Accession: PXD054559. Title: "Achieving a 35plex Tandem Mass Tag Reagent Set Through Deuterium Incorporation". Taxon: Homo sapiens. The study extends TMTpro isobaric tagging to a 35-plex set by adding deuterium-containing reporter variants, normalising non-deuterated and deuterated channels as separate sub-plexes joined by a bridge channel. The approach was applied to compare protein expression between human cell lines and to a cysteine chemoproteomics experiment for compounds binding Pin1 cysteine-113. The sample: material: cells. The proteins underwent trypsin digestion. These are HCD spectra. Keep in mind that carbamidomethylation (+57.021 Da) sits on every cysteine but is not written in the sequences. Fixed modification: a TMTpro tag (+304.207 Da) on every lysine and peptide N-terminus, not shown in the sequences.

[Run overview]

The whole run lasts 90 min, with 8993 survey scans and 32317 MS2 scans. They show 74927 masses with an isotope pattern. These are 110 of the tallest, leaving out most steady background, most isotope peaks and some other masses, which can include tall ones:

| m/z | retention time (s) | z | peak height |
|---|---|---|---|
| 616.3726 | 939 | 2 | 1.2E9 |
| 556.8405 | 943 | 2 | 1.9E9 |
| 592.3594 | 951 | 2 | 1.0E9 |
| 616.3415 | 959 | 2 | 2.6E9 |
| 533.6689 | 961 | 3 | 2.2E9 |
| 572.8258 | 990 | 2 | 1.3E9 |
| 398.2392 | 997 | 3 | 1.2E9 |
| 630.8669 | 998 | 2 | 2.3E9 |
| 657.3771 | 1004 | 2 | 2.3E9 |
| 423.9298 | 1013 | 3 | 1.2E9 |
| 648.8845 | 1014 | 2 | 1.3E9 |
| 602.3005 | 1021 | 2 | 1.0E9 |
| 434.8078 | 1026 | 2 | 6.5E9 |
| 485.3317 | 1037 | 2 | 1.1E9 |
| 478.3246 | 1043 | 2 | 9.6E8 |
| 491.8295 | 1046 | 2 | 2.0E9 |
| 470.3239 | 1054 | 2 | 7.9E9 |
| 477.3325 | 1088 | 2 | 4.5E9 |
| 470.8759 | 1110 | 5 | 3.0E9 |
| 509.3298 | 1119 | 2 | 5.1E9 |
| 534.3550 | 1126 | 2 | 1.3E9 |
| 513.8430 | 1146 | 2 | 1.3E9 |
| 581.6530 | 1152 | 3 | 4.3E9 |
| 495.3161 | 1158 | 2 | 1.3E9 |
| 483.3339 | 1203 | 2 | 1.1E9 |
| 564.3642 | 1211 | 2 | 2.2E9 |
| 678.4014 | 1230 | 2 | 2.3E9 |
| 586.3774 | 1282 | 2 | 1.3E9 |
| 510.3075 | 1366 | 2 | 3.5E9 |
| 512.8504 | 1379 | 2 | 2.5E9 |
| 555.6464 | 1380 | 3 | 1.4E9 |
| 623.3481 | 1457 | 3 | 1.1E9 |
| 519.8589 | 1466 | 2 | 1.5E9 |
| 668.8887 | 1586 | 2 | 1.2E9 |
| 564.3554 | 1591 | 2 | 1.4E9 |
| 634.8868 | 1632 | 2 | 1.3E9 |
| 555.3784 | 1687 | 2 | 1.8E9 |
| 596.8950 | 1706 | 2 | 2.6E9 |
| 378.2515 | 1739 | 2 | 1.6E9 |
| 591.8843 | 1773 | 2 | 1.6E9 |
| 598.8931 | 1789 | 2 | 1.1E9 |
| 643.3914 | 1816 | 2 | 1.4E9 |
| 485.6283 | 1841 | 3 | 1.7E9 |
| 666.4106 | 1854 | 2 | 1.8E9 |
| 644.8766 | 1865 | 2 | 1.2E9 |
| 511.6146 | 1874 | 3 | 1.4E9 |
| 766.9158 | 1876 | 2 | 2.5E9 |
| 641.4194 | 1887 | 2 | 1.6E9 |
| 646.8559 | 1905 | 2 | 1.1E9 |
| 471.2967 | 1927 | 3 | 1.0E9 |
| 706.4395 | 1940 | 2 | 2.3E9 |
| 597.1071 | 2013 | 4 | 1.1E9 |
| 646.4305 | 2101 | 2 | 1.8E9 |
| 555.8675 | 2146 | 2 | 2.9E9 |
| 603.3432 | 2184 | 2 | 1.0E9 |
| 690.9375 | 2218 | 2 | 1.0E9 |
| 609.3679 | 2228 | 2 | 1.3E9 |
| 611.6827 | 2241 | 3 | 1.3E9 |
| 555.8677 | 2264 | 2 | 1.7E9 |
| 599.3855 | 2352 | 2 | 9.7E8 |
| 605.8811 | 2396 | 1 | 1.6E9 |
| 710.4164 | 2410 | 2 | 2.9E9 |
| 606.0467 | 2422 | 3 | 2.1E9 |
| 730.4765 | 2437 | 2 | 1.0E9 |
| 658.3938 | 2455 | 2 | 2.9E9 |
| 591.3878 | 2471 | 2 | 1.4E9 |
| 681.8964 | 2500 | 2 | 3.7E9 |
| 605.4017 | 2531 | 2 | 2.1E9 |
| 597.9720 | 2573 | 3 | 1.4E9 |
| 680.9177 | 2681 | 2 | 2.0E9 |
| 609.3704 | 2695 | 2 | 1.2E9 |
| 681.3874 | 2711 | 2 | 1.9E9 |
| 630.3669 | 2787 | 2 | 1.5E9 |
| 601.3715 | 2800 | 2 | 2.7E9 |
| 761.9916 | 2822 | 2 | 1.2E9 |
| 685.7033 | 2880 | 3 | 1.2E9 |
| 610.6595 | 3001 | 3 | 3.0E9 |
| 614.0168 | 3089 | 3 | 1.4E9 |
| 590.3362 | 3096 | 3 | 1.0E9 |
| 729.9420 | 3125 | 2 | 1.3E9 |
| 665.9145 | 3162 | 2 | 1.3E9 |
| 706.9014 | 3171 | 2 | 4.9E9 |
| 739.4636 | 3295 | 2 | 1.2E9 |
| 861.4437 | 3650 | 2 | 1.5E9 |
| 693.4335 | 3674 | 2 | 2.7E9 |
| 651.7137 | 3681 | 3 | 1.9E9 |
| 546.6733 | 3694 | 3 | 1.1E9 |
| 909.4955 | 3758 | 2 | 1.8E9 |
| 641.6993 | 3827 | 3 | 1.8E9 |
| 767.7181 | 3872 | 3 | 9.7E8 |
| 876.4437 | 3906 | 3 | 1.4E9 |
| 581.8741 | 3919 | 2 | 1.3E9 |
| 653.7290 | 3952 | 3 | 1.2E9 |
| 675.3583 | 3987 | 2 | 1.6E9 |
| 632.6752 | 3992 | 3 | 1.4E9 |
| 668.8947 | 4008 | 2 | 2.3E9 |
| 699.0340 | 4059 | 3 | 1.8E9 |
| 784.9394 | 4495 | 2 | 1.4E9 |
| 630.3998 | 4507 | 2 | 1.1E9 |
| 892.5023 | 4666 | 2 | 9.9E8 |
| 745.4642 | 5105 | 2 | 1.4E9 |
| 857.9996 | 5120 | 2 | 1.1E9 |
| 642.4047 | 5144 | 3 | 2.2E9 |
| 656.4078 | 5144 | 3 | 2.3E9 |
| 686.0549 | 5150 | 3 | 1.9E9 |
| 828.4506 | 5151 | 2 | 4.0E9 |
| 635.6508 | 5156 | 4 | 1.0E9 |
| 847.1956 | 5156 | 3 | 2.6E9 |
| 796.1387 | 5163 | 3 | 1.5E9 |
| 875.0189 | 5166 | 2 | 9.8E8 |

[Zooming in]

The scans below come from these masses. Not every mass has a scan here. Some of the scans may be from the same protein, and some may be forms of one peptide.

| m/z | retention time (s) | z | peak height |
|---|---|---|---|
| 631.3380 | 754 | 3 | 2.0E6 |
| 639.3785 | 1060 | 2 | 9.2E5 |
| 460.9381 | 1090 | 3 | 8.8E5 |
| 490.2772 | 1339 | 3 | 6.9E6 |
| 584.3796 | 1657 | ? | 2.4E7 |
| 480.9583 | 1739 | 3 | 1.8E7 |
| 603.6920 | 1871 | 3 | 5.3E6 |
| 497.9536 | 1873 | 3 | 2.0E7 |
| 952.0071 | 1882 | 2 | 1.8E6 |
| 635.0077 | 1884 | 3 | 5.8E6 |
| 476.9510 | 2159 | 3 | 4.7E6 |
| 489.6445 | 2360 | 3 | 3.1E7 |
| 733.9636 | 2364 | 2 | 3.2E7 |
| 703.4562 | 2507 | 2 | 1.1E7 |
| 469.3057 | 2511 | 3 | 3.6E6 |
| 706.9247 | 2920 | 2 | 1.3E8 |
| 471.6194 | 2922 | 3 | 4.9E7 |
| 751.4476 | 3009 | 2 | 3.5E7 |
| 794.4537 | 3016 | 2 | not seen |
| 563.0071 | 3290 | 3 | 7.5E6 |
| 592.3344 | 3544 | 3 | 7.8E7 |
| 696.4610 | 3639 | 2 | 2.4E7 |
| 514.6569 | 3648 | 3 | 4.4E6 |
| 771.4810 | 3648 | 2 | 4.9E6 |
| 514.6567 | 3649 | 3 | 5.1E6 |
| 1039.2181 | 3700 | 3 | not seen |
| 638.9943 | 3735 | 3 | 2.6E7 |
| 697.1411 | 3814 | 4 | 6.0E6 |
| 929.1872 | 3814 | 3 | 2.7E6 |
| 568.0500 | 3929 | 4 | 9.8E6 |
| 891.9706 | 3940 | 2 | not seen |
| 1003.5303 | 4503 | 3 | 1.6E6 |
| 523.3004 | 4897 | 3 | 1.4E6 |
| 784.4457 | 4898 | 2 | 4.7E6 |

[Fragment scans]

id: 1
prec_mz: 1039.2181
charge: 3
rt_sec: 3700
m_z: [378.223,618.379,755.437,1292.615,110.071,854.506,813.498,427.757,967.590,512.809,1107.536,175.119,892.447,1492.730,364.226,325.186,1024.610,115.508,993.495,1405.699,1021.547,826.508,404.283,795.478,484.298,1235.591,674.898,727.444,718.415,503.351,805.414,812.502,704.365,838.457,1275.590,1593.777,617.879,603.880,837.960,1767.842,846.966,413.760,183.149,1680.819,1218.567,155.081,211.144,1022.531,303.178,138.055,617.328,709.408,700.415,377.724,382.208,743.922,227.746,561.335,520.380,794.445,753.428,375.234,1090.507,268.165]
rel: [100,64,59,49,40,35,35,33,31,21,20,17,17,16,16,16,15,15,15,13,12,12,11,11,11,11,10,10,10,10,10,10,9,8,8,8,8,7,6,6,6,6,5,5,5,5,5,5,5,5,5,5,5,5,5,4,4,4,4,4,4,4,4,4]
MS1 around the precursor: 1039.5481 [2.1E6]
Labelled peaks: 175.119 is y1 | 303.178 is y2 | 704.365 is y6 | 805.414 is y7 | 892.447 is y8 | 993.495 is y9 | 1107.536 is y10 | 1235.591 is y11 | 1292.615 is y12 | 1405.699 is y13 | 1492.730 is y14 | 1593.777 is y15 | 1680.819 is y16 | 1767.842 is y17 | 404.283 is b1 | 503.351 is b2 | 618.379 is b3 | 755.437 is b4 | 378.223 is b4 2+ | 854.506 is b5 | 427.757 is b5 2+ | 967.590 is b6 | 484.298 is b6 2+ | 1024.610 is b7 | 512.809 is b7 2+ | 561.335 is b8 2+ | 617.879 is b9 2+ | 674.898 is b10 2+ | 718.415 is b11 2+ | 1090.507 is y10-NH3 | 1218.567 is y11-NH3 | 1275.590 is y12-NH3 | 709.408 is b11-H2O 2+ | 846.966 is b14-H2O 2+ | 727.444 is a4 | 826.508 is a5 | 155.081 is GP internal | 183.149 is PL-CO internal | 211.144 is PL internal | 268.165 is LGP internal | 325.186 is PLN internal | 382.208 is GPLN internal | 110.071 is immonium H
Proposed peptides:
1. VVDHVLGPLNSSTSLGQNTSTSSNLQR [99%]

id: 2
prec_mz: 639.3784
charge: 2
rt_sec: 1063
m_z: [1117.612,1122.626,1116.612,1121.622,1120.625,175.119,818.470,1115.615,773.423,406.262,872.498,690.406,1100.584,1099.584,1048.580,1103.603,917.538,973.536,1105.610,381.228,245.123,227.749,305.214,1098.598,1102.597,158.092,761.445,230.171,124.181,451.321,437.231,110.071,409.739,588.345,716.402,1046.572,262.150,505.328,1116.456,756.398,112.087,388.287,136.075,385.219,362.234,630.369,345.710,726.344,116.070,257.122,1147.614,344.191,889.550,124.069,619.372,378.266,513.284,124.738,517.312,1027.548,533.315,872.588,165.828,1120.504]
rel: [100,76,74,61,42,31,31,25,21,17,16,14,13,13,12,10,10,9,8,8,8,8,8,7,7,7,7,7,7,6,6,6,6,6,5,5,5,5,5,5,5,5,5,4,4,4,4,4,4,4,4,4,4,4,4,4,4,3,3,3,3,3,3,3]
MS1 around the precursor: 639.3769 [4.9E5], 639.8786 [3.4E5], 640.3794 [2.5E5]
Labelled peaks: 175.119 is y1 | 262.150 is y2 | 517.312 is y5 | 588.345 is y6 | 716.402 is y8 | 773.423 is y9 | 872.498 is y10 | 406.262 is b1 | 505.328 is b2 | 619.372 is b4 | 690.406 is b5 | 761.445 is b6 | 818.470 is b7 | 917.538 is b8 | 158.092 is y1-NH3 | 245.123 is y2-NH3 | 344.191 is y3-NH3 | 756.398 is y9-NH3 | 378.266 is a1 | 630.369 is parent-H2O 2+ | 257.122 is GGAA internal | 112.087 is immonium R-NH3 | 305.214 is intact tag
Proposed peptides:
1. TVGGAAGVVSR [99%]

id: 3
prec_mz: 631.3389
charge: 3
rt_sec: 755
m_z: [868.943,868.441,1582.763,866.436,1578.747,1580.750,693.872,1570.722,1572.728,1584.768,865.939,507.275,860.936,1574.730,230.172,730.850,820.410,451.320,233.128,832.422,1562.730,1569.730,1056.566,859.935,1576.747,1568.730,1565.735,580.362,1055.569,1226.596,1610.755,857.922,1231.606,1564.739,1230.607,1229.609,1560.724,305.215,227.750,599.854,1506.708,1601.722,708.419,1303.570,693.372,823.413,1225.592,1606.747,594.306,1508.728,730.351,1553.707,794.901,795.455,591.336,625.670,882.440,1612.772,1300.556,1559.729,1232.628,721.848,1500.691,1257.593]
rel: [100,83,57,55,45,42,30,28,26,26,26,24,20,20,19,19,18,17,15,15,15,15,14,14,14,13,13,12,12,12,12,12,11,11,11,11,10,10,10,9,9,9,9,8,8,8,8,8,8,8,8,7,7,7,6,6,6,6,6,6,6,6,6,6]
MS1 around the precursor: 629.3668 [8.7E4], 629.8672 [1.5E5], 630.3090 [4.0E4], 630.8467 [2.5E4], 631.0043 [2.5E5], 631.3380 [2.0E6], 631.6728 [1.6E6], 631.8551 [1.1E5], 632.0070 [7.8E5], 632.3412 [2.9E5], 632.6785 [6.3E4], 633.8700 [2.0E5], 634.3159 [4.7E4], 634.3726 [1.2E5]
Labelled peaks: 451.320 is y1 | 580.362 is y2 | 708.419 is y3 | 795.455 is y4 | 1055.569 is y6 | 693.372 is y9 2+ | 507.275 is b2 | 594.306 is b3 | 820.410 is b5-NH3 | 305.215 is intact tag | 1056.566 is y6 13C
Proposed peptides:
1. SDSSRPYSQEK [90%]

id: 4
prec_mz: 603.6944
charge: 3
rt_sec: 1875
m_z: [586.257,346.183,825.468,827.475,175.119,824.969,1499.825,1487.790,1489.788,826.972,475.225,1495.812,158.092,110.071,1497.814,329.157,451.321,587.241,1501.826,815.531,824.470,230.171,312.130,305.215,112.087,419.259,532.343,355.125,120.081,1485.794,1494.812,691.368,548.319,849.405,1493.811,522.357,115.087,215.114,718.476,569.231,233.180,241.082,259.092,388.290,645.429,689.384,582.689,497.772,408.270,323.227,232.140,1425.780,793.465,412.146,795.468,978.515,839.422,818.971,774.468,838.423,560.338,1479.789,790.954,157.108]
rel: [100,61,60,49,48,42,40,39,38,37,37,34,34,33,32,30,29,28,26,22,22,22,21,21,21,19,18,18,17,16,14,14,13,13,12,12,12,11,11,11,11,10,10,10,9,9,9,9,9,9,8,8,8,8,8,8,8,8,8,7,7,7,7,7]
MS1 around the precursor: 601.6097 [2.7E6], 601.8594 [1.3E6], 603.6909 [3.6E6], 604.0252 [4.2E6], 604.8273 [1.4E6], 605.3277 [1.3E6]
Labelled peaks: 451.321 is y1 | 522.357 is y2 | 718.476 is y4 | 815.531 is y5 | 408.270 is y5 2+ | 419.259 is b1 | 691.368 is b4 | 497.772 is b6 2+ | 112.087 is immonium R-NH3 | 120.081 is immonium F | 305.215 is intact tag
Proposed peptides:
1. NTGNFRPPVAK [90%]

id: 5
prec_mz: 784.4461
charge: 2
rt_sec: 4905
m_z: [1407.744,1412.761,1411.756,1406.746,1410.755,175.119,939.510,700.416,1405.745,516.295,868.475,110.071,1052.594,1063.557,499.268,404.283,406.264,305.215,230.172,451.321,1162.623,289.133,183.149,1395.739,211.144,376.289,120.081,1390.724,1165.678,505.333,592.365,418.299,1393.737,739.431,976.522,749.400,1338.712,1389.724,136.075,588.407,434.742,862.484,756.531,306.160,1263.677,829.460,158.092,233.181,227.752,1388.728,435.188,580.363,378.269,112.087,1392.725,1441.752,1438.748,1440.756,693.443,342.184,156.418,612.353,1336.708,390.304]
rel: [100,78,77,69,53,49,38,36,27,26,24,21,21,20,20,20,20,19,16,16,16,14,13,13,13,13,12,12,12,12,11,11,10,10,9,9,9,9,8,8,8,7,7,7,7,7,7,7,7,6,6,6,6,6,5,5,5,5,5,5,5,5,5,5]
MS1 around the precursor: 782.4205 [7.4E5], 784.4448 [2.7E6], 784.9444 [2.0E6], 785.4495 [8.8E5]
Labelled peaks: 175.119 is y1 | 306.160 is y2 | 516.295 is y4 | 700.416 is y6 | 829.460 is y7 | 976.522 is y8 | 1063.557 is y9 | 1162.623 is y10 | 406.264 is b1 | 505.333 is b2 | 592.365 is b3 | 739.431 is b4 | 868.475 is b5 | 939.510 is b6 | 1052.594 is b7 | 158.092 is y1-NH3 | 289.133 is y2-NH3 | 499.268 is y4-NH3 | 612.353 is y5-NH3 | 378.269 is a1 | 342.184 is PIM internal | 435.188 is SFEA internal | 112.087 is immonium R-NH3 | 120.081 is immonium F | 305.215 is intact tag
Proposed peptides:
1. TVSFEALPIMR [99%]

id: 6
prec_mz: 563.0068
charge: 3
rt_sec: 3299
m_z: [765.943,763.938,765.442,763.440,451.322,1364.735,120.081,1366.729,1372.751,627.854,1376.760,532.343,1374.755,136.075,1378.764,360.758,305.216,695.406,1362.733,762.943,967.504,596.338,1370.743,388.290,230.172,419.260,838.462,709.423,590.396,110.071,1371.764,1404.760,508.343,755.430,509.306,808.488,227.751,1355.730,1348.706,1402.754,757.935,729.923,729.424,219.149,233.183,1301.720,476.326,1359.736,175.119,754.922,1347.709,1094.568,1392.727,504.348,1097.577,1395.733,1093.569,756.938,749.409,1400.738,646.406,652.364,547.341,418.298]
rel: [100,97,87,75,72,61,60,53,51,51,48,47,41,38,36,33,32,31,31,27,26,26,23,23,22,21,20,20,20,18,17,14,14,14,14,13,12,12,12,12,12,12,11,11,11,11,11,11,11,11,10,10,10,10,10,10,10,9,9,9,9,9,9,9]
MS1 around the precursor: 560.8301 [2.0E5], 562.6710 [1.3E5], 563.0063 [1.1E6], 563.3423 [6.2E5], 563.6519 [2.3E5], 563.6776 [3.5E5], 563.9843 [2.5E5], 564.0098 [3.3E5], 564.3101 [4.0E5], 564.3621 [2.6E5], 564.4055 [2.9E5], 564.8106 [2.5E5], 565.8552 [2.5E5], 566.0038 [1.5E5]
Labelled peaks: 175.119 is y1 | 360.758 is y3 2+ | 509.306 is b2 | 596.338 is b3 | 709.423 is b4 | 838.462 is b5 | 967.504 is b6 | 120.081 is immonium F | 305.216 is intact tag
Proposed peptides:
1. GFSLEEKLR [90%]

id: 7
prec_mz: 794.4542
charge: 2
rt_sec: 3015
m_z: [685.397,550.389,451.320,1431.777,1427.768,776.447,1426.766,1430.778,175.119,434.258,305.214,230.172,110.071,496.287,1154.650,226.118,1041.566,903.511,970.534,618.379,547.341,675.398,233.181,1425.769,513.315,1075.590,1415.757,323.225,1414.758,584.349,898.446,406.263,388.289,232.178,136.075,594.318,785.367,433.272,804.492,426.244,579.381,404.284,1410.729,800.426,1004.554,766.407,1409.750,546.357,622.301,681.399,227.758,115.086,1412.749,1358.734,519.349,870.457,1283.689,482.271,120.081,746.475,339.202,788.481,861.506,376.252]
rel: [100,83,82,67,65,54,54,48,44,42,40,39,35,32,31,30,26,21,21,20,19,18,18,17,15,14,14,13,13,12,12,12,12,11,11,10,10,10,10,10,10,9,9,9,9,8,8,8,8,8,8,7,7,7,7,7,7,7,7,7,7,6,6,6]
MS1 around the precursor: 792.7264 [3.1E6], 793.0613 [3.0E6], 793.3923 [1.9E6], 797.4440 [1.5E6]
Labelled peaks: 175.119 is y1 | 513.315 is y4 | 584.349 is y5 | 685.397 is y6 | 800.426 is y7 | 970.534 is y9 | 1041.566 is y10 | 1154.650 is y11 | 434.258 is b1 | 547.341 is b2 | 618.379 is b3 | 675.398 is b4 | 788.481 is b5 | 903.511 is b6 | 1004.554 is b7 | 1075.590 is b8 | 496.287 is y4-NH3 | 1283.689 is b10-NH3 | 406.263 is a1 | 519.349 is a2 | 339.202 is PQI internal | 305.214 is intact tag
Proposed peptides:
1. EIAGLDTAPQIR [99%]

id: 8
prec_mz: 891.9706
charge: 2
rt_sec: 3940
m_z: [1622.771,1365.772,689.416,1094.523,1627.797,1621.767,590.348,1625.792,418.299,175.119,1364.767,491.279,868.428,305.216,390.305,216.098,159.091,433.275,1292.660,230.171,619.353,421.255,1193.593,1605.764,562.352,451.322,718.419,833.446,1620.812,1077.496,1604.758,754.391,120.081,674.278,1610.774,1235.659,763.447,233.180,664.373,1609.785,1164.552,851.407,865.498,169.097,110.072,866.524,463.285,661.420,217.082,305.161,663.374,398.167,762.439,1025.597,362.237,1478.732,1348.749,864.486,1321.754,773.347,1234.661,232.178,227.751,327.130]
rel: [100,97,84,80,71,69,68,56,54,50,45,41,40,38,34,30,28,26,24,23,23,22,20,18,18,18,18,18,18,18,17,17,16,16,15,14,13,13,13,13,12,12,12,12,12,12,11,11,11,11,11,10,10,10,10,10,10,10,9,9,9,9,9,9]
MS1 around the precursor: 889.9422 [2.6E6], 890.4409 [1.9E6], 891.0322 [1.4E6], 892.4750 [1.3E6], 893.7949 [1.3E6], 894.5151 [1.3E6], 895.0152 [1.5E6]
Labelled peaks: 175.119 is y1 | 421.255 is y3 | 754.391 is y6 | 868.428 is y7 | 1094.523 is y9 | 1193.593 is y10 | 1292.660 is y11 | 362.237 is b1 | 491.279 is b2 | 590.348 is b3 | 689.416 is b4 | 305.161 is y2-NH3 | 851.407 is y7-NH3 | 1077.496 is y9-NH3 | 463.285 is a2 | 562.352 is a3 | 661.420 is a4 | 398.167 is PENG internal | 674.278 is PENGFE internal | 120.081 is immonium F | 305.216 is intact tag
Proposed peptides:
1. GEVVPENGFEVFR [99%]

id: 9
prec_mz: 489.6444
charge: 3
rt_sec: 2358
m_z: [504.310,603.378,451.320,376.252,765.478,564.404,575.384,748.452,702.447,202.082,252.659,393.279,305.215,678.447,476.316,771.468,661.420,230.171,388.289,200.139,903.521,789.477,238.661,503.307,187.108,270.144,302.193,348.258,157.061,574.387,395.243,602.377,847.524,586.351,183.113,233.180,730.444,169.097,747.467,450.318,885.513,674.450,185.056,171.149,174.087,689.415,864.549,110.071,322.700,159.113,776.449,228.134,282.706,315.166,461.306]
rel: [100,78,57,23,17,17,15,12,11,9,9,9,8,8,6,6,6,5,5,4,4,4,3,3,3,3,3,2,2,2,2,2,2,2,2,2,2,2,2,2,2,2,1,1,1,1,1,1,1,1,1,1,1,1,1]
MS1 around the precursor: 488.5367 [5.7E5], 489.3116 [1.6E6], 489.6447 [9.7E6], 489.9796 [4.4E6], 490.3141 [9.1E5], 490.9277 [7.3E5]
Labelled peaks: 451.320 is y1 | 564.404 is y2 | 282.706 is y2 2+ | 678.447 is y3 | 765.478 is y4 | 864.549 is y5 | 376.252 is b1 | 504.310 is b2 | 603.378 is b3 | 702.447 is b4 | 789.477 is b5 | 903.521 is b6 | 661.420 is y3-NH3 | 747.467 is y4-H2O | 748.452 is y4-NH3 | 847.524 is y5-NH3 | 586.351 is b3-NH3 | 771.468 is b5-H2O | 885.513 is b6-H2O | 348.258 is a1 | 476.316 is a2 | 575.384 is a3 | 674.450 is a4 | 159.113 is VS-CO internal | 169.097 is VS-H2O internal | 174.087 is SN-CO internal | 187.108 is VS internal | 200.139 is QV-CO internal | 202.082 is SN internal | 228.134 is QV internal | 315.166 is SNL internal | 305.215 is intact tag
Proposed peptides:
1. AQVVSNLK [99%]

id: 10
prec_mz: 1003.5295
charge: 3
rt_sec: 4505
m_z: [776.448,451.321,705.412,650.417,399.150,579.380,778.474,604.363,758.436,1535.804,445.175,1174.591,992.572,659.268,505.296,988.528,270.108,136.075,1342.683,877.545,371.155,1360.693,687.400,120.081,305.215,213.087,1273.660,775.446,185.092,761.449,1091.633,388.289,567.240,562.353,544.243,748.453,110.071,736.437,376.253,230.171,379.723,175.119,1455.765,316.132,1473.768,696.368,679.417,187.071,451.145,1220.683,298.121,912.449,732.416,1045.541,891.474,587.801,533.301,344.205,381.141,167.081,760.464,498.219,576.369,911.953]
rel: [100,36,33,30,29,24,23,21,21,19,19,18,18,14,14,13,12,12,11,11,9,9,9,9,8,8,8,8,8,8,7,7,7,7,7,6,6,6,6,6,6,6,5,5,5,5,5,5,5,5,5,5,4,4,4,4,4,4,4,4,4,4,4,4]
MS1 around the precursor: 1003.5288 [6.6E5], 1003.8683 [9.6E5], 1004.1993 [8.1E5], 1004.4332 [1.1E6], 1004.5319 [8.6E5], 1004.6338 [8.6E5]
Labelled peaks: 451.321 is y1 | 579.380 is y2 | 650.417 is y3 | 778.474 is y4 | 877.545 is y5 | 992.572 is y6 | 1091.633 is y7 | 1220.683 is y8 | 1535.804 is y11 | 376.253 is b1 | 505.296 is b2 | 604.363 is b3 | 705.412 is b4 | 776.448 is b5 | 988.528 is b7 | 1045.541 is b8 | 1174.591 is b9 | 1273.660 is b10 | 1360.693 is b11 | 1473.768 is b12 | 562.353 is y2-NH3 | 760.464 is y4-H2O | 761.449 is y4-NH3 | 687.400 is b4-H2O | 758.436 is b5-H2O | 1342.683 is b11-H2O | 1455.765 is b12-H2O | 576.369 is a3 | 748.453 is a5 | 167.081 is PS-H2O internal | 185.092 is PS internal | 187.071 is GE internal | 213.087 is PD internal | 270.108 is PDG internal | 298.121 is PSM-H2O internal | 316.132 is PSM internal | 399.150 is PDGE internal | 445.175 is PSME internal | 498.219 is PDGEV internal | 544.243 is PSMEV internal | 659.268 is PSMEVD internal | 305.215 is intact tag
Proposed peptides:
1. AEVTAPDGEVSLPSMEVDVQAQK [99%]

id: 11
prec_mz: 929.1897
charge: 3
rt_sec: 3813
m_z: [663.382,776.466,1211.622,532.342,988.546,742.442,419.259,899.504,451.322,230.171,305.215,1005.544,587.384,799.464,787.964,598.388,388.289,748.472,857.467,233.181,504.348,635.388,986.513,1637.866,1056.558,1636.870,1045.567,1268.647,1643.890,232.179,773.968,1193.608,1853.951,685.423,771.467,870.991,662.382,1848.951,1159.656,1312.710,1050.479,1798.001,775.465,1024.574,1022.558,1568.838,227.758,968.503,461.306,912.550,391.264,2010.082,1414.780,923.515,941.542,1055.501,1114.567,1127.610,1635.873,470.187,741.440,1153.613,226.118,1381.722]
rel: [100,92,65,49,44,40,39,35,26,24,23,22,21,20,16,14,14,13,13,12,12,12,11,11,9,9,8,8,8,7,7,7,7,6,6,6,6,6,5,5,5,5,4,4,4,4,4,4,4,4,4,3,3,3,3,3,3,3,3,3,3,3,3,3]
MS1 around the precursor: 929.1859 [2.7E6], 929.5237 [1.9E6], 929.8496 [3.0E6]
Labelled peaks: 451.322 is y1 | 598.388 is y2 | 685.423 is y3 | 742.442 is y4 | 857.467 is y5 | 986.513 is y6 | 1114.567 is y7 | 1211.622 is y8 | 870.991 is y10 2+ | 1798.001 is y11 | 899.504 is y11 2+ | 2010.082 is y13 | 1005.544 is y13 2+ | 1127.610 is y15 2+ | 419.259 is b1 | 532.342 is b2 | 663.382 is b3 | 776.466 is b4 | 988.546 is b6 | 1045.567 is b7 | 787.964 is b9 2+ | 1022.558 is b13 2+ | 968.503 is y6-H2O | 1193.608 is y8-H2O | 391.264 is a1 | 504.348 is a2 | 635.388 is a3 | 748.472 is a4 | 923.515 is parent-NH3 3+ | 226.118 is PQ internal | 470.187 is PQED internal | 587.384 is GPK internal | 799.464 is PDGPK internal | 305.215 is intact tag
Proposed peptides:
1. NLMLPDGPKPQEDGSFK [90%]

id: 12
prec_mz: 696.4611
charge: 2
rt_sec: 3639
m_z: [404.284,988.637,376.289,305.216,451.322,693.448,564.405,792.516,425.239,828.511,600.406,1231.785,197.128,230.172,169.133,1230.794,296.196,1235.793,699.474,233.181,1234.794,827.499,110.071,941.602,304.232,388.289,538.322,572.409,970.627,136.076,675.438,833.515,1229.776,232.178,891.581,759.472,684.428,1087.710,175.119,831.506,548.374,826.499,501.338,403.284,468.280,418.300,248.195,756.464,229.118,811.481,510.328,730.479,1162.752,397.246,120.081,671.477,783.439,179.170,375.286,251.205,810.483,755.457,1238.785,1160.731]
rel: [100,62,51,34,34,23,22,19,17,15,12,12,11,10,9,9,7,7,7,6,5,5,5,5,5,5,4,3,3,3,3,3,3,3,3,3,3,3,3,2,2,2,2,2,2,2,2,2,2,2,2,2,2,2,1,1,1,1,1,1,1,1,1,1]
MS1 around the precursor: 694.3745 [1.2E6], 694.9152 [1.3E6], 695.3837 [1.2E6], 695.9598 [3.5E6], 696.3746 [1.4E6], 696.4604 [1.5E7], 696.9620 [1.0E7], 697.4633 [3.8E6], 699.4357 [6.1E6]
Labelled peaks: 451.322 is y1 | 564.405 is y2 | 693.448 is y3 | 792.516 is y4 | 891.581 is y5 | 988.637 is y6 | 404.284 is b1 | 501.338 is b2 | 600.406 is b3 | 699.474 is b4 | 828.511 is b5 | 941.602 is b6 | 675.438 is y3-H2O | 970.627 is y6-H2O | 376.289 is a1 | 572.409 is a3 | 671.477 is a4 | 169.133 is PV-CO internal | 197.128 is PV internal | 229.118 is VE internal | 296.196 is PVV internal | 425.239 is PVVE internal | 538.322 is PVVEI internal | 305.216 is intact tag
Proposed peptides:
1. VPVVEIK [99%]

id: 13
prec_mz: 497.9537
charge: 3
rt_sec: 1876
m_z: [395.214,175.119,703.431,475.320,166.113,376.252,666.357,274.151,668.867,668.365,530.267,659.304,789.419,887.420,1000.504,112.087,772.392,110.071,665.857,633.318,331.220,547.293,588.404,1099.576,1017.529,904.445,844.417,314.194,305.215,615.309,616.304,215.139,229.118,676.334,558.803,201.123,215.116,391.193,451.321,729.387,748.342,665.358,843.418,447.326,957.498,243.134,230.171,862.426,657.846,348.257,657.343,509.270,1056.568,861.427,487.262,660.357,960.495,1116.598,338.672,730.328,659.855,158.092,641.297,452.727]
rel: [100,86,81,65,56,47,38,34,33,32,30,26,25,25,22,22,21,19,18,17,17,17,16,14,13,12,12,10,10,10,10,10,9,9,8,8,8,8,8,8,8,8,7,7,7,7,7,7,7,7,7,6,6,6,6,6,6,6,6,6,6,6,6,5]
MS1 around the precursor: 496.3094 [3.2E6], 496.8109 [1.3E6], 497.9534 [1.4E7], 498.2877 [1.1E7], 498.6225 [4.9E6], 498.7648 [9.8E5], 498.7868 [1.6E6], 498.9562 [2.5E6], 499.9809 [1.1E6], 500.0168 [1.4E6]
Labelled peaks: 175.119 is y1 | 331.220 is y2 | 166.113 is y2 2+ | 547.293 is y4 | 274.151 is y4 2+ | 676.334 is y5 | 338.672 is y5 2+ | 789.419 is y6 | 395.214 is y6 2+ | 904.445 is y7 | 452.727 is y7 2+ | 1017.529 is y8 | 509.270 is y8 2+ | 1116.598 is y9 | 558.803 is y9 2+ | 376.252 is b1 | 475.320 is b2 | 588.404 is b3 | 703.431 is b4 | 158.092 is y1-NH3 | 314.194 is y2-NH3 | 530.267 is y4-NH3 | 659.304 is y5-NH3 | 772.392 is y6-NH3 | 887.420 is y7-NH3 | 1000.504 is y8-NH3 | 1099.576 is y9-NH3 | 348.257 is a1 | 447.326 is a2 | 201.123 is LD-CO internal | 215.139 is LE-CO internal | 229.118 is LD internal | 243.134 is LE internal | 112.087 is immonium R-NH3 | 305.215 is intact tag
Proposed peptides:
1. AVLDLESERR [99%]

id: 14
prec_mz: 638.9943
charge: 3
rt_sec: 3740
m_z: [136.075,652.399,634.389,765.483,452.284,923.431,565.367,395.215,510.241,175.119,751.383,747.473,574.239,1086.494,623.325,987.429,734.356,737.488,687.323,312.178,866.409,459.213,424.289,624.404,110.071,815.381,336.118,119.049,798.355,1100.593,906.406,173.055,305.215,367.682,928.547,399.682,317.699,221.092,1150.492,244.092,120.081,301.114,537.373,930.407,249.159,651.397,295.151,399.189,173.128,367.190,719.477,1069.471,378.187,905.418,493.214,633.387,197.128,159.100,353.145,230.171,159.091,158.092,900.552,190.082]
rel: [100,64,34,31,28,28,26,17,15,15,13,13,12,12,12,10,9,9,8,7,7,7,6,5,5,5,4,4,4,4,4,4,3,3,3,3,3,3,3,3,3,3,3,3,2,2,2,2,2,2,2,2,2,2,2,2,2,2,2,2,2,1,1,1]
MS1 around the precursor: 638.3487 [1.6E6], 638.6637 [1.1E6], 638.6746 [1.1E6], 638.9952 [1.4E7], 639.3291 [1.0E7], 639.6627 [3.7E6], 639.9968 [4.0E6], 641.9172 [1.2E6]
Labelled peaks: 175.119 is y1 | 312.178 is y2 | 459.213 is y3 | 574.239 is y4 | 687.323 is y5 | 815.381 is y6 | 930.407 is y7 | 987.429 is y8 | 1150.492 is y9 | 452.284 is b1 | 565.367 is b2 | 652.399 is b3 | 765.483 is b4 | 928.547 is b5 | 1100.593 is b7 | 158.092 is y1-NH3 | 295.151 is y2-NH3 | 395.215 is y3-CH4SO | 510.241 is y4-CH4SO | 623.325 is y5-CH4SO | 751.383 is y6-CH4SO | 798.355 is y6-NH3 | 399.189 is y6-H2O 2+ | 399.682 is y6-NH3 2+ | 866.409 is y7-CH4SO | 923.431 is y8-CH4SO | 1086.494 is y9-CH4SO | 634.389 is b3-H2O | 747.473 is b4-H2O | 424.289 is a1 | 537.373 is a2 | 624.404 is a3 | 737.488 is a4 | 900.552 is a5 | 173.055 is GD internal | 221.092 is YG internal | 244.092 is DQ internal | 301.114 is GDQ internal | 336.118 is YGD internal | 110.071 is immonium H | 120.081 is immonium F | 136.075 is immonium Y | 305.215 is intact tag
Proposed peptides:
1. FLSLYGDQIDM(ox)HR [99%]

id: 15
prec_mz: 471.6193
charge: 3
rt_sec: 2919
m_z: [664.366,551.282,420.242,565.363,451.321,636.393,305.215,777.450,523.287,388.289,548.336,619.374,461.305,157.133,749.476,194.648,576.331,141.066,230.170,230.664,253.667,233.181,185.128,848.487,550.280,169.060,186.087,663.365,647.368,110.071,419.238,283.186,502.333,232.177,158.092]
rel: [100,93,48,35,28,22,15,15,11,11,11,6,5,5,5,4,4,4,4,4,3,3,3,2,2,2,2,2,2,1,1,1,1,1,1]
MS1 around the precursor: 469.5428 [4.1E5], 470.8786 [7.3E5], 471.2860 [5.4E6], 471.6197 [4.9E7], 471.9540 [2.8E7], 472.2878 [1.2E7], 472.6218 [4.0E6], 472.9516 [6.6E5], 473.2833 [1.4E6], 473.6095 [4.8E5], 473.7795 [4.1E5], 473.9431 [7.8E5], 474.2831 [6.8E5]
Labelled peaks: 451.321 is y1 | 565.363 is y2 | 283.186 is y2 2+ | 420.242 is b1 | 551.282 is b2 | 664.366 is b3 | 777.450 is b4 | 848.487 is b5 | 548.336 is y2-NH3 | 619.374 is y3-NH3 | 523.287 is a2 | 157.133 is LA-CO internal | 158.092 is AN-CO internal | 185.128 is LA internal | 186.087 is AN internal | 305.215 is intact tag
Proposed peptides:
1. DMLLANK [99%]

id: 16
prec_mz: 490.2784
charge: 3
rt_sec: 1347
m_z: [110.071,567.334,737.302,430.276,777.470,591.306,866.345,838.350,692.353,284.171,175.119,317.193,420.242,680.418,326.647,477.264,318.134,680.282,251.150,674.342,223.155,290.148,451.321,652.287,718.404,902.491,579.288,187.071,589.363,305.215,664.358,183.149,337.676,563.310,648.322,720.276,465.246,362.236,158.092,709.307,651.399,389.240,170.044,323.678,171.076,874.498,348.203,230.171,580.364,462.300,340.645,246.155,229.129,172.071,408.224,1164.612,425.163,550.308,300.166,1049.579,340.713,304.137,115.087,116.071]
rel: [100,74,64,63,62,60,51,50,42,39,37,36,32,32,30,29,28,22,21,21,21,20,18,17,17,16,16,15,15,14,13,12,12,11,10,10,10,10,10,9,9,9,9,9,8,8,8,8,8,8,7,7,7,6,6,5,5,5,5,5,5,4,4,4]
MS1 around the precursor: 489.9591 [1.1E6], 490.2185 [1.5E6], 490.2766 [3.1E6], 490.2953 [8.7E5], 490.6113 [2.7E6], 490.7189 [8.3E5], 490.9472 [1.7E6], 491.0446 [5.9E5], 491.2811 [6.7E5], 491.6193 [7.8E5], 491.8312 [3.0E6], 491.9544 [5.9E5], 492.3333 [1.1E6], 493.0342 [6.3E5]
Labelled peaks: 175.119 is y1 | 246.155 is y2 | 317.193 is y3 | 430.276 is y4 | 567.334 is y5 | 284.171 is y5 2+ | 680.418 is y6 | 340.713 is y6 2+ | 777.470 is y7 | 389.240 is y7 2+ | 1049.579 is y10 | 420.242 is b1 | 477.264 is b2 | 591.306 is b3 | 692.353 is b4 | 902.491 is b6 | 158.092 is y1-NH3 | 229.129 is y2-NH3 | 300.166 is y3-NH3 | 550.308 is y5-NH3 | 674.342 is b4-H2O | 563.310 is a3 | 664.358 is a4 | 874.498 is a6 | 172.071 is GN internal | 223.155 is LH-CO internal | 251.150 is LH internal | 348.203 is PLH internal | 110.071 is immonium H | 305.215 is intact tag
Proposed peptides:
1. N(deam)GNTPLHIAAR [99%]

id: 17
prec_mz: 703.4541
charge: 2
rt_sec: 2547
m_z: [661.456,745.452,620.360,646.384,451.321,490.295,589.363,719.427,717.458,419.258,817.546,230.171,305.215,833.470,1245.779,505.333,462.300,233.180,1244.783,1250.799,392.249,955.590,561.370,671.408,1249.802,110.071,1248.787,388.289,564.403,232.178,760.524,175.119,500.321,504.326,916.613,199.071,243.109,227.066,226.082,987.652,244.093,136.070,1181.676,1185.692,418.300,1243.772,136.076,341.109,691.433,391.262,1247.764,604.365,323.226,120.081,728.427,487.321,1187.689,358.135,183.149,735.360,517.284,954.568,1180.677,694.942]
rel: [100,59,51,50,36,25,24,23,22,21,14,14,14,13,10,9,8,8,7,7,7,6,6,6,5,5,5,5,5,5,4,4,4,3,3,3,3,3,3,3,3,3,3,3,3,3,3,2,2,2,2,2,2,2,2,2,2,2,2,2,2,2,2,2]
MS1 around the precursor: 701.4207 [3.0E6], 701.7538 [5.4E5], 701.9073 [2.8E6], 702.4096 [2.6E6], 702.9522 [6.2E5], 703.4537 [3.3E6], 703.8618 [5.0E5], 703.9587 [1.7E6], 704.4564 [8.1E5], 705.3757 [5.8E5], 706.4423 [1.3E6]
Labelled peaks: 451.321 is y1 | 564.403 is y2 | 661.456 is y3 | 760.524 is y4 | 817.546 is y5 | 916.613 is y6 | 987.652 is y7 | 419.258 is b1 | 490.295 is b2 | 589.363 is b3 | 646.384 is b4 | 745.452 is b5 | 955.590 is b7 | 728.427 is b5-NH3 | 391.262 is a1 | 462.300 is a2 | 561.370 is a3 | 717.458 is a5 | 694.942 is parent-NH3 2+ | 305.215 is intact tag
Proposed peptides:
1. NAVGVPIK [99%]

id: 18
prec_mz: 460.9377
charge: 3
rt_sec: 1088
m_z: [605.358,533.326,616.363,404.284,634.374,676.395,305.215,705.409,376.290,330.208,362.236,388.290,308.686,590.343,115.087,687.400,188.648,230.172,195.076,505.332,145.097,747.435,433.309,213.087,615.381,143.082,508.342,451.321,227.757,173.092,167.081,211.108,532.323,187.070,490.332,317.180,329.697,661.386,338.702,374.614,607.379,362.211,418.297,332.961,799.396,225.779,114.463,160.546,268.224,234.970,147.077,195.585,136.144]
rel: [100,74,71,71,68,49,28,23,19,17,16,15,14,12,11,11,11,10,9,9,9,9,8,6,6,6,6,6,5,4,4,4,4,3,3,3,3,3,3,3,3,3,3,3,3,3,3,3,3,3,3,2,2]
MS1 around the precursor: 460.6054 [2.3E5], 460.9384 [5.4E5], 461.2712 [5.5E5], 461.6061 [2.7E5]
Labelled peaks: 451.321 is y1 | 508.342 is y2 | 605.358 is y3 | 676.395 is y4 | 338.702 is y4 2+ | 747.435 is y5 | 404.284 is b1 | 533.326 is b2 | 634.374 is b3 | 705.409 is b4 | 433.309 is y1-H2O | 490.332 is y2-H2O | 329.697 is y4-H2O 2+ | 616.363 is b3-H2O | 687.400 is b4-H2O | 376.290 is a1 | 505.332 is a2 | 115.087 is AA-CO internal | 143.082 is AA internal | 145.097 is TA-CO internal | 173.092 is TA internal | 305.215 is intact tag
Proposed peptides:
1. VETAAD(-h2o)GK [90%]

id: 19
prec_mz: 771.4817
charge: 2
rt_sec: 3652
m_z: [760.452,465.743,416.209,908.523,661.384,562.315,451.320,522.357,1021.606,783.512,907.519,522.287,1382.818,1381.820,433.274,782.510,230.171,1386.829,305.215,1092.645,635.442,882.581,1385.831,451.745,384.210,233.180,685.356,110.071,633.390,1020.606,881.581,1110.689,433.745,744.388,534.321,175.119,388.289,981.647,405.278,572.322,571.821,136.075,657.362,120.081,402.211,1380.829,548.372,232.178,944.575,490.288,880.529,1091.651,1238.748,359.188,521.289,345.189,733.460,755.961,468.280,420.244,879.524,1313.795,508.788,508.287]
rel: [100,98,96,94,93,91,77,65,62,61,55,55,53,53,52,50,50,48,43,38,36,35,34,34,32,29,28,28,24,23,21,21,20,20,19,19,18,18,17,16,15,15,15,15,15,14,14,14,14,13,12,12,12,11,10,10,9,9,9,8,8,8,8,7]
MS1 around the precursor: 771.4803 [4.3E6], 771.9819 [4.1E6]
Labelled peaks: 451.320 is y1 | 522.357 is y2 | 635.442 is y3 | 782.510 is y4 | 881.581 is y5 | 433.274 is b1 | 562.315 is b2 | 661.384 is b3 | 760.452 is b4 | 907.519 is b5 | 1020.606 is b6 | 1091.651 is b7 | 405.278 is a1 | 534.321 is a2 | 633.390 is a3 | 879.524 is a5 | 120.081 is immonium F | 305.215 is intact tag
Proposed peptides:
1. QEVVFLAK [99%]

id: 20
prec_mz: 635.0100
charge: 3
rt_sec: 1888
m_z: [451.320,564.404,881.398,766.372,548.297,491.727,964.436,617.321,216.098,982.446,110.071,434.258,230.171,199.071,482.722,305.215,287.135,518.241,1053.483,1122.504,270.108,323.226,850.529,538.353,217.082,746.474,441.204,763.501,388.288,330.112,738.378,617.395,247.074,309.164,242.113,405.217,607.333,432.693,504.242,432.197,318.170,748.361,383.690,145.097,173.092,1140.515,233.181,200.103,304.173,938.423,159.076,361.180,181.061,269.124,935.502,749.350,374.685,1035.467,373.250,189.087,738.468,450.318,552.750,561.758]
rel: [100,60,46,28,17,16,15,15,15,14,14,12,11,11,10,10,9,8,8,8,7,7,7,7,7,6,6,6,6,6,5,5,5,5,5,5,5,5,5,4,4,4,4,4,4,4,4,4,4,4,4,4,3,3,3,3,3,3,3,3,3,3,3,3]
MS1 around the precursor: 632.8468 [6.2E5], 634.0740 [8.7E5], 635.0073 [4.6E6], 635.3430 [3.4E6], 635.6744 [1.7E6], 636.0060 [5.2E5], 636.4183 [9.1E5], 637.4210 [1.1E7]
Labelled peaks: 451.320 is y1 | 564.404 is y2 | 763.501 is y4 | 850.529 is y5 | 434.258 is b1 | 548.297 is b2 | 766.372 is b4 | 881.398 is b5 | 982.446 is b6 | 1053.483 is b7 | 1140.515 is b8 | 746.474 is y4-NH3 | 617.321 is b3-H2O | 748.361 is b4-H2O | 749.350 is b4-NH3 | 964.436 is b6-H2O | 1035.467 is b7-H2O | 1122.504 is b8-H2O | 607.333 is a3 | 738.378 is a4 | 145.097 is TA-CO internal | 159.076 is AS internal | 173.092 is TA internal | 189.087 is DT-CO internal | 199.071 is DT-H2O internal | 200.103 is QA internal | 216.098 is SQ internal | 217.082 is DT internal | 247.074 is MD internal | 269.124 is ASQ-H2O internal | 287.135 is ASQ internal | 305.215 is intact tag
Proposed peptides:
1. ENSMDTASQAIK [99%]

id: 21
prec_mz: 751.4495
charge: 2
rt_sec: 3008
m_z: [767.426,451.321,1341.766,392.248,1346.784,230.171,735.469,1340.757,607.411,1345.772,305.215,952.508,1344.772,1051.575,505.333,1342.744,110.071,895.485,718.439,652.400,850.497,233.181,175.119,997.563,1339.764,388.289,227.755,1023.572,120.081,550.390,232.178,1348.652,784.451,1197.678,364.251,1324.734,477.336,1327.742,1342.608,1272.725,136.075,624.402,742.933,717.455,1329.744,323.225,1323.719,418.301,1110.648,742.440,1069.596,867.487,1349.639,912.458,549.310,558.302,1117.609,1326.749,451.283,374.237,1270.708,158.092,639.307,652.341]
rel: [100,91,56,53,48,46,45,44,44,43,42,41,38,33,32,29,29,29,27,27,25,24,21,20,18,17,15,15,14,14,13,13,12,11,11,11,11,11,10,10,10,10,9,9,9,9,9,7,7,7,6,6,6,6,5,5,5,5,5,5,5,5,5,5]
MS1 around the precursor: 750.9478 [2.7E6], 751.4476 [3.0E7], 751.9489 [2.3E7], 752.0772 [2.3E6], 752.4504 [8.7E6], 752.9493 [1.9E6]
Labelled peaks: 451.321 is y1 | 550.390 is y2 | 607.411 is y3 | 735.469 is y4 | 850.497 is y5 | 997.563 is y6 | 1110.648 is y7 | 392.248 is b1 | 505.333 is b2 | 652.400 is b3 | 767.426 is b4 | 895.485 is b5 | 952.508 is b6 | 1051.575 is b7 | 717.455 is y4-H2O | 718.439 is y4-NH3 | 364.251 is a1 | 477.336 is a2 | 624.402 is a3 | 867.487 is a5 | 742.440 is parent-H2O 2+ | 742.933 is parent-NH3 2+ | 120.081 is immonium F | 305.215 is intact tag
Proposed peptides:
1. SLFDQGVK [99%]

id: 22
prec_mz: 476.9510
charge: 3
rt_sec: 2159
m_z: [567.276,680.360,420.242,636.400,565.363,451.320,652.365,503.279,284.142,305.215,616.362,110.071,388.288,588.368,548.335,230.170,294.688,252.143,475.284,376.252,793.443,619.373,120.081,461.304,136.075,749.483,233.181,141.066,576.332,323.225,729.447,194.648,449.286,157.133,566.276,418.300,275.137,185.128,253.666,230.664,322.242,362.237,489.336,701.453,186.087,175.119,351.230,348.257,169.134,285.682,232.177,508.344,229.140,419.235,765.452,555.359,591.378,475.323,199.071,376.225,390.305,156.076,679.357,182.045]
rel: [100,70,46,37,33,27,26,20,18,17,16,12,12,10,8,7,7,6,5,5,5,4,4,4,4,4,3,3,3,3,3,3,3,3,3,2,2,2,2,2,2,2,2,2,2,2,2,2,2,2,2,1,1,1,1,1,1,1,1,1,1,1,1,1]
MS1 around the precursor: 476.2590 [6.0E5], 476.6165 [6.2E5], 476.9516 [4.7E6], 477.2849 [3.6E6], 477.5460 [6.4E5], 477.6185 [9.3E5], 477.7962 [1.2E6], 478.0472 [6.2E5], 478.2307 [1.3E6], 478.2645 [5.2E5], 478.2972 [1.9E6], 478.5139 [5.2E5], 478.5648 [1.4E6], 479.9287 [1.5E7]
Relative to scan 15, the neutral mass is about 16.00 Da heavier. Recurring here: scan 15's b1, y1 and y2. Shifted by that mass: scan 15's b2 to 567.276, b3 to 680.360, b4 to 793.443.
Labelled peaks: 451.320 is y1 | 565.363 is y2 | 636.400 is y3 | 749.483 is y4 | 420.242 is b1 | 567.276 is b2 | 680.360 is b3 | 793.443 is b4 | 548.335 is y2-NH3 | 619.373 is y3-NH3 | 503.279 is b2-CH4SO | 616.362 is b3-CH4SO | 729.447 is b4-CH4SO | 652.365 is a3 | 765.452 is a4 | 157.133 is LA-CO internal | 185.128 is LA internal | 186.087 is AN internal | 305.215 is intact tag
Proposed peptides:
1. DM(ox)LLANK [99%]

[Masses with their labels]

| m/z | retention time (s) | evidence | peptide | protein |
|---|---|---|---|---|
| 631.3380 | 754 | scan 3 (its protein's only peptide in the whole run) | SDSSRPYSQEK | TASOR (rests on one peptide) |
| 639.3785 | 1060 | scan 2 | TVGGAAGVVSR | VPS13C |
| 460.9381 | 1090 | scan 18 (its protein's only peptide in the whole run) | VETAAD(-h2o)GK | GTF2E1 (rests on one peptide) |
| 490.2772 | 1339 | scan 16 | N(deam)GNTPLHIAAR | ANKRD28 |
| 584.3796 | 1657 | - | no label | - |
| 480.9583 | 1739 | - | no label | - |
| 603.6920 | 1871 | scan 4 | NTGNFRPPVAK | PEAK1 |
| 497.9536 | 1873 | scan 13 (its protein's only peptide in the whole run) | AVLDLESERR | HLTF (rests on one peptide) |
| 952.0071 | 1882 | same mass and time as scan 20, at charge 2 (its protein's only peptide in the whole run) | ENSMDTASQAIK | SIKE1 (rests on one peptide) |
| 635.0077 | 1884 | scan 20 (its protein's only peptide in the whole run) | ENSMDTASQAIK | SIKE1 (rests on one peptide) |
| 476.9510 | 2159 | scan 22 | DM(ox)LLANK | RPLP0 (or a close relative) |
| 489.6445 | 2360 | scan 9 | AQVVSNLK | TLN1 |
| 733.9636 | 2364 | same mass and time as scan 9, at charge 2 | AQVVSNLK | TLN1 |
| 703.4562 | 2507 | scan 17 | NAVGVPIK | VPS13C |
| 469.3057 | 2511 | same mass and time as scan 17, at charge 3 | NAVGVPIK | VPS13C |
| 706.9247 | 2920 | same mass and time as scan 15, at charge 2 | DMLLANK | RPLP0 (or a close relative) |
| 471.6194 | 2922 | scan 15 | DMLLANK | RPLP0 (or a close relative) |
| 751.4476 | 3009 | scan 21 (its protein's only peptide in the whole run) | SLFDQGVK | GABPA (rests on one peptide) |
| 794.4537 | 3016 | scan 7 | EIAGLDTAPQIR | PEAK1 |
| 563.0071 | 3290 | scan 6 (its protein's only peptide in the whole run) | GFSLEEKLR | KDM2B (rests on one peptide) |
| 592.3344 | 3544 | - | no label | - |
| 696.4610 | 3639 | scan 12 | VPVVEIK | VPS13C |
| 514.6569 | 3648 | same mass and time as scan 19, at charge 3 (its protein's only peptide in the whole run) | QEVVFLAK | TAX1BP1 (rests on one peptide) |
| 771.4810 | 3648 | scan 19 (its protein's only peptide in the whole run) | QEVVFLAK | TAX1BP1 (rests on one peptide) |
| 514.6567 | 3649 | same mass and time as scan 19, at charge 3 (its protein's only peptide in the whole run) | QEVVFLAK | TAX1BP1 (rests on one peptide) |
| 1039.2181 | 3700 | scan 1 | VVDHVLGPLNSSTSLGQNTSTSSNLQR | KMT2A |
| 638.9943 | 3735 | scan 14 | FLSLYGDQIDM(ox)HR | ISOC1 |
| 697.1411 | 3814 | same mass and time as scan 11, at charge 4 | NLMLPDGPKPQEDGSFK | KMT2A |
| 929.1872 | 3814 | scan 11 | NLMLPDGPKPQEDGSFK | KMT2A |
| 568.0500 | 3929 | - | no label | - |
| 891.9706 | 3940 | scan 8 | GEVVPENGFEVFR | KMT2A |
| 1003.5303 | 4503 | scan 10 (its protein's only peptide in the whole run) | AEVTAPDGEVSLPSMEVDVQAQK | AHNAK2 (rests on one peptide) |
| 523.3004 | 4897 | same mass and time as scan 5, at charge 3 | TVSFEALPIMR | ANKRD28 |
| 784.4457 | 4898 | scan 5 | TVSFEALPIMR | ANKRD28 |

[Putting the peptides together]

- Scans 1, 8 and 11: 3 peptides of Histone-lysine N-methyltransferase 2A (KMT2A, Q03164). These scans cover residues 1983-1995, 2242-2268 and 2597-2613 of its 3969 residues.
- Scans 2, 12 and 17: 3 peptides of Intermembrane lipid transfer protein VPS13C (VPS13C, Q709C8). These scans cover residues 1339-1345, 2428-2435 and 3470-3480 of its 3753 residues.
- Scans 4 and 7: 2 peptides of Inactive tyrosine-protein kinase PEAK1 (PEAK1, Q9H792). These scans cover residues 57-67 and 155-166 of its 1746 residues.
- Scans 5 and 16: 2 peptides of Serine/threonine-protein phosphatase 6 regulatory ankyrin repeat subunit A (ANKRD28, O15084). These scans cover residues 338-348 and 1009-1019 of its 1053 residues.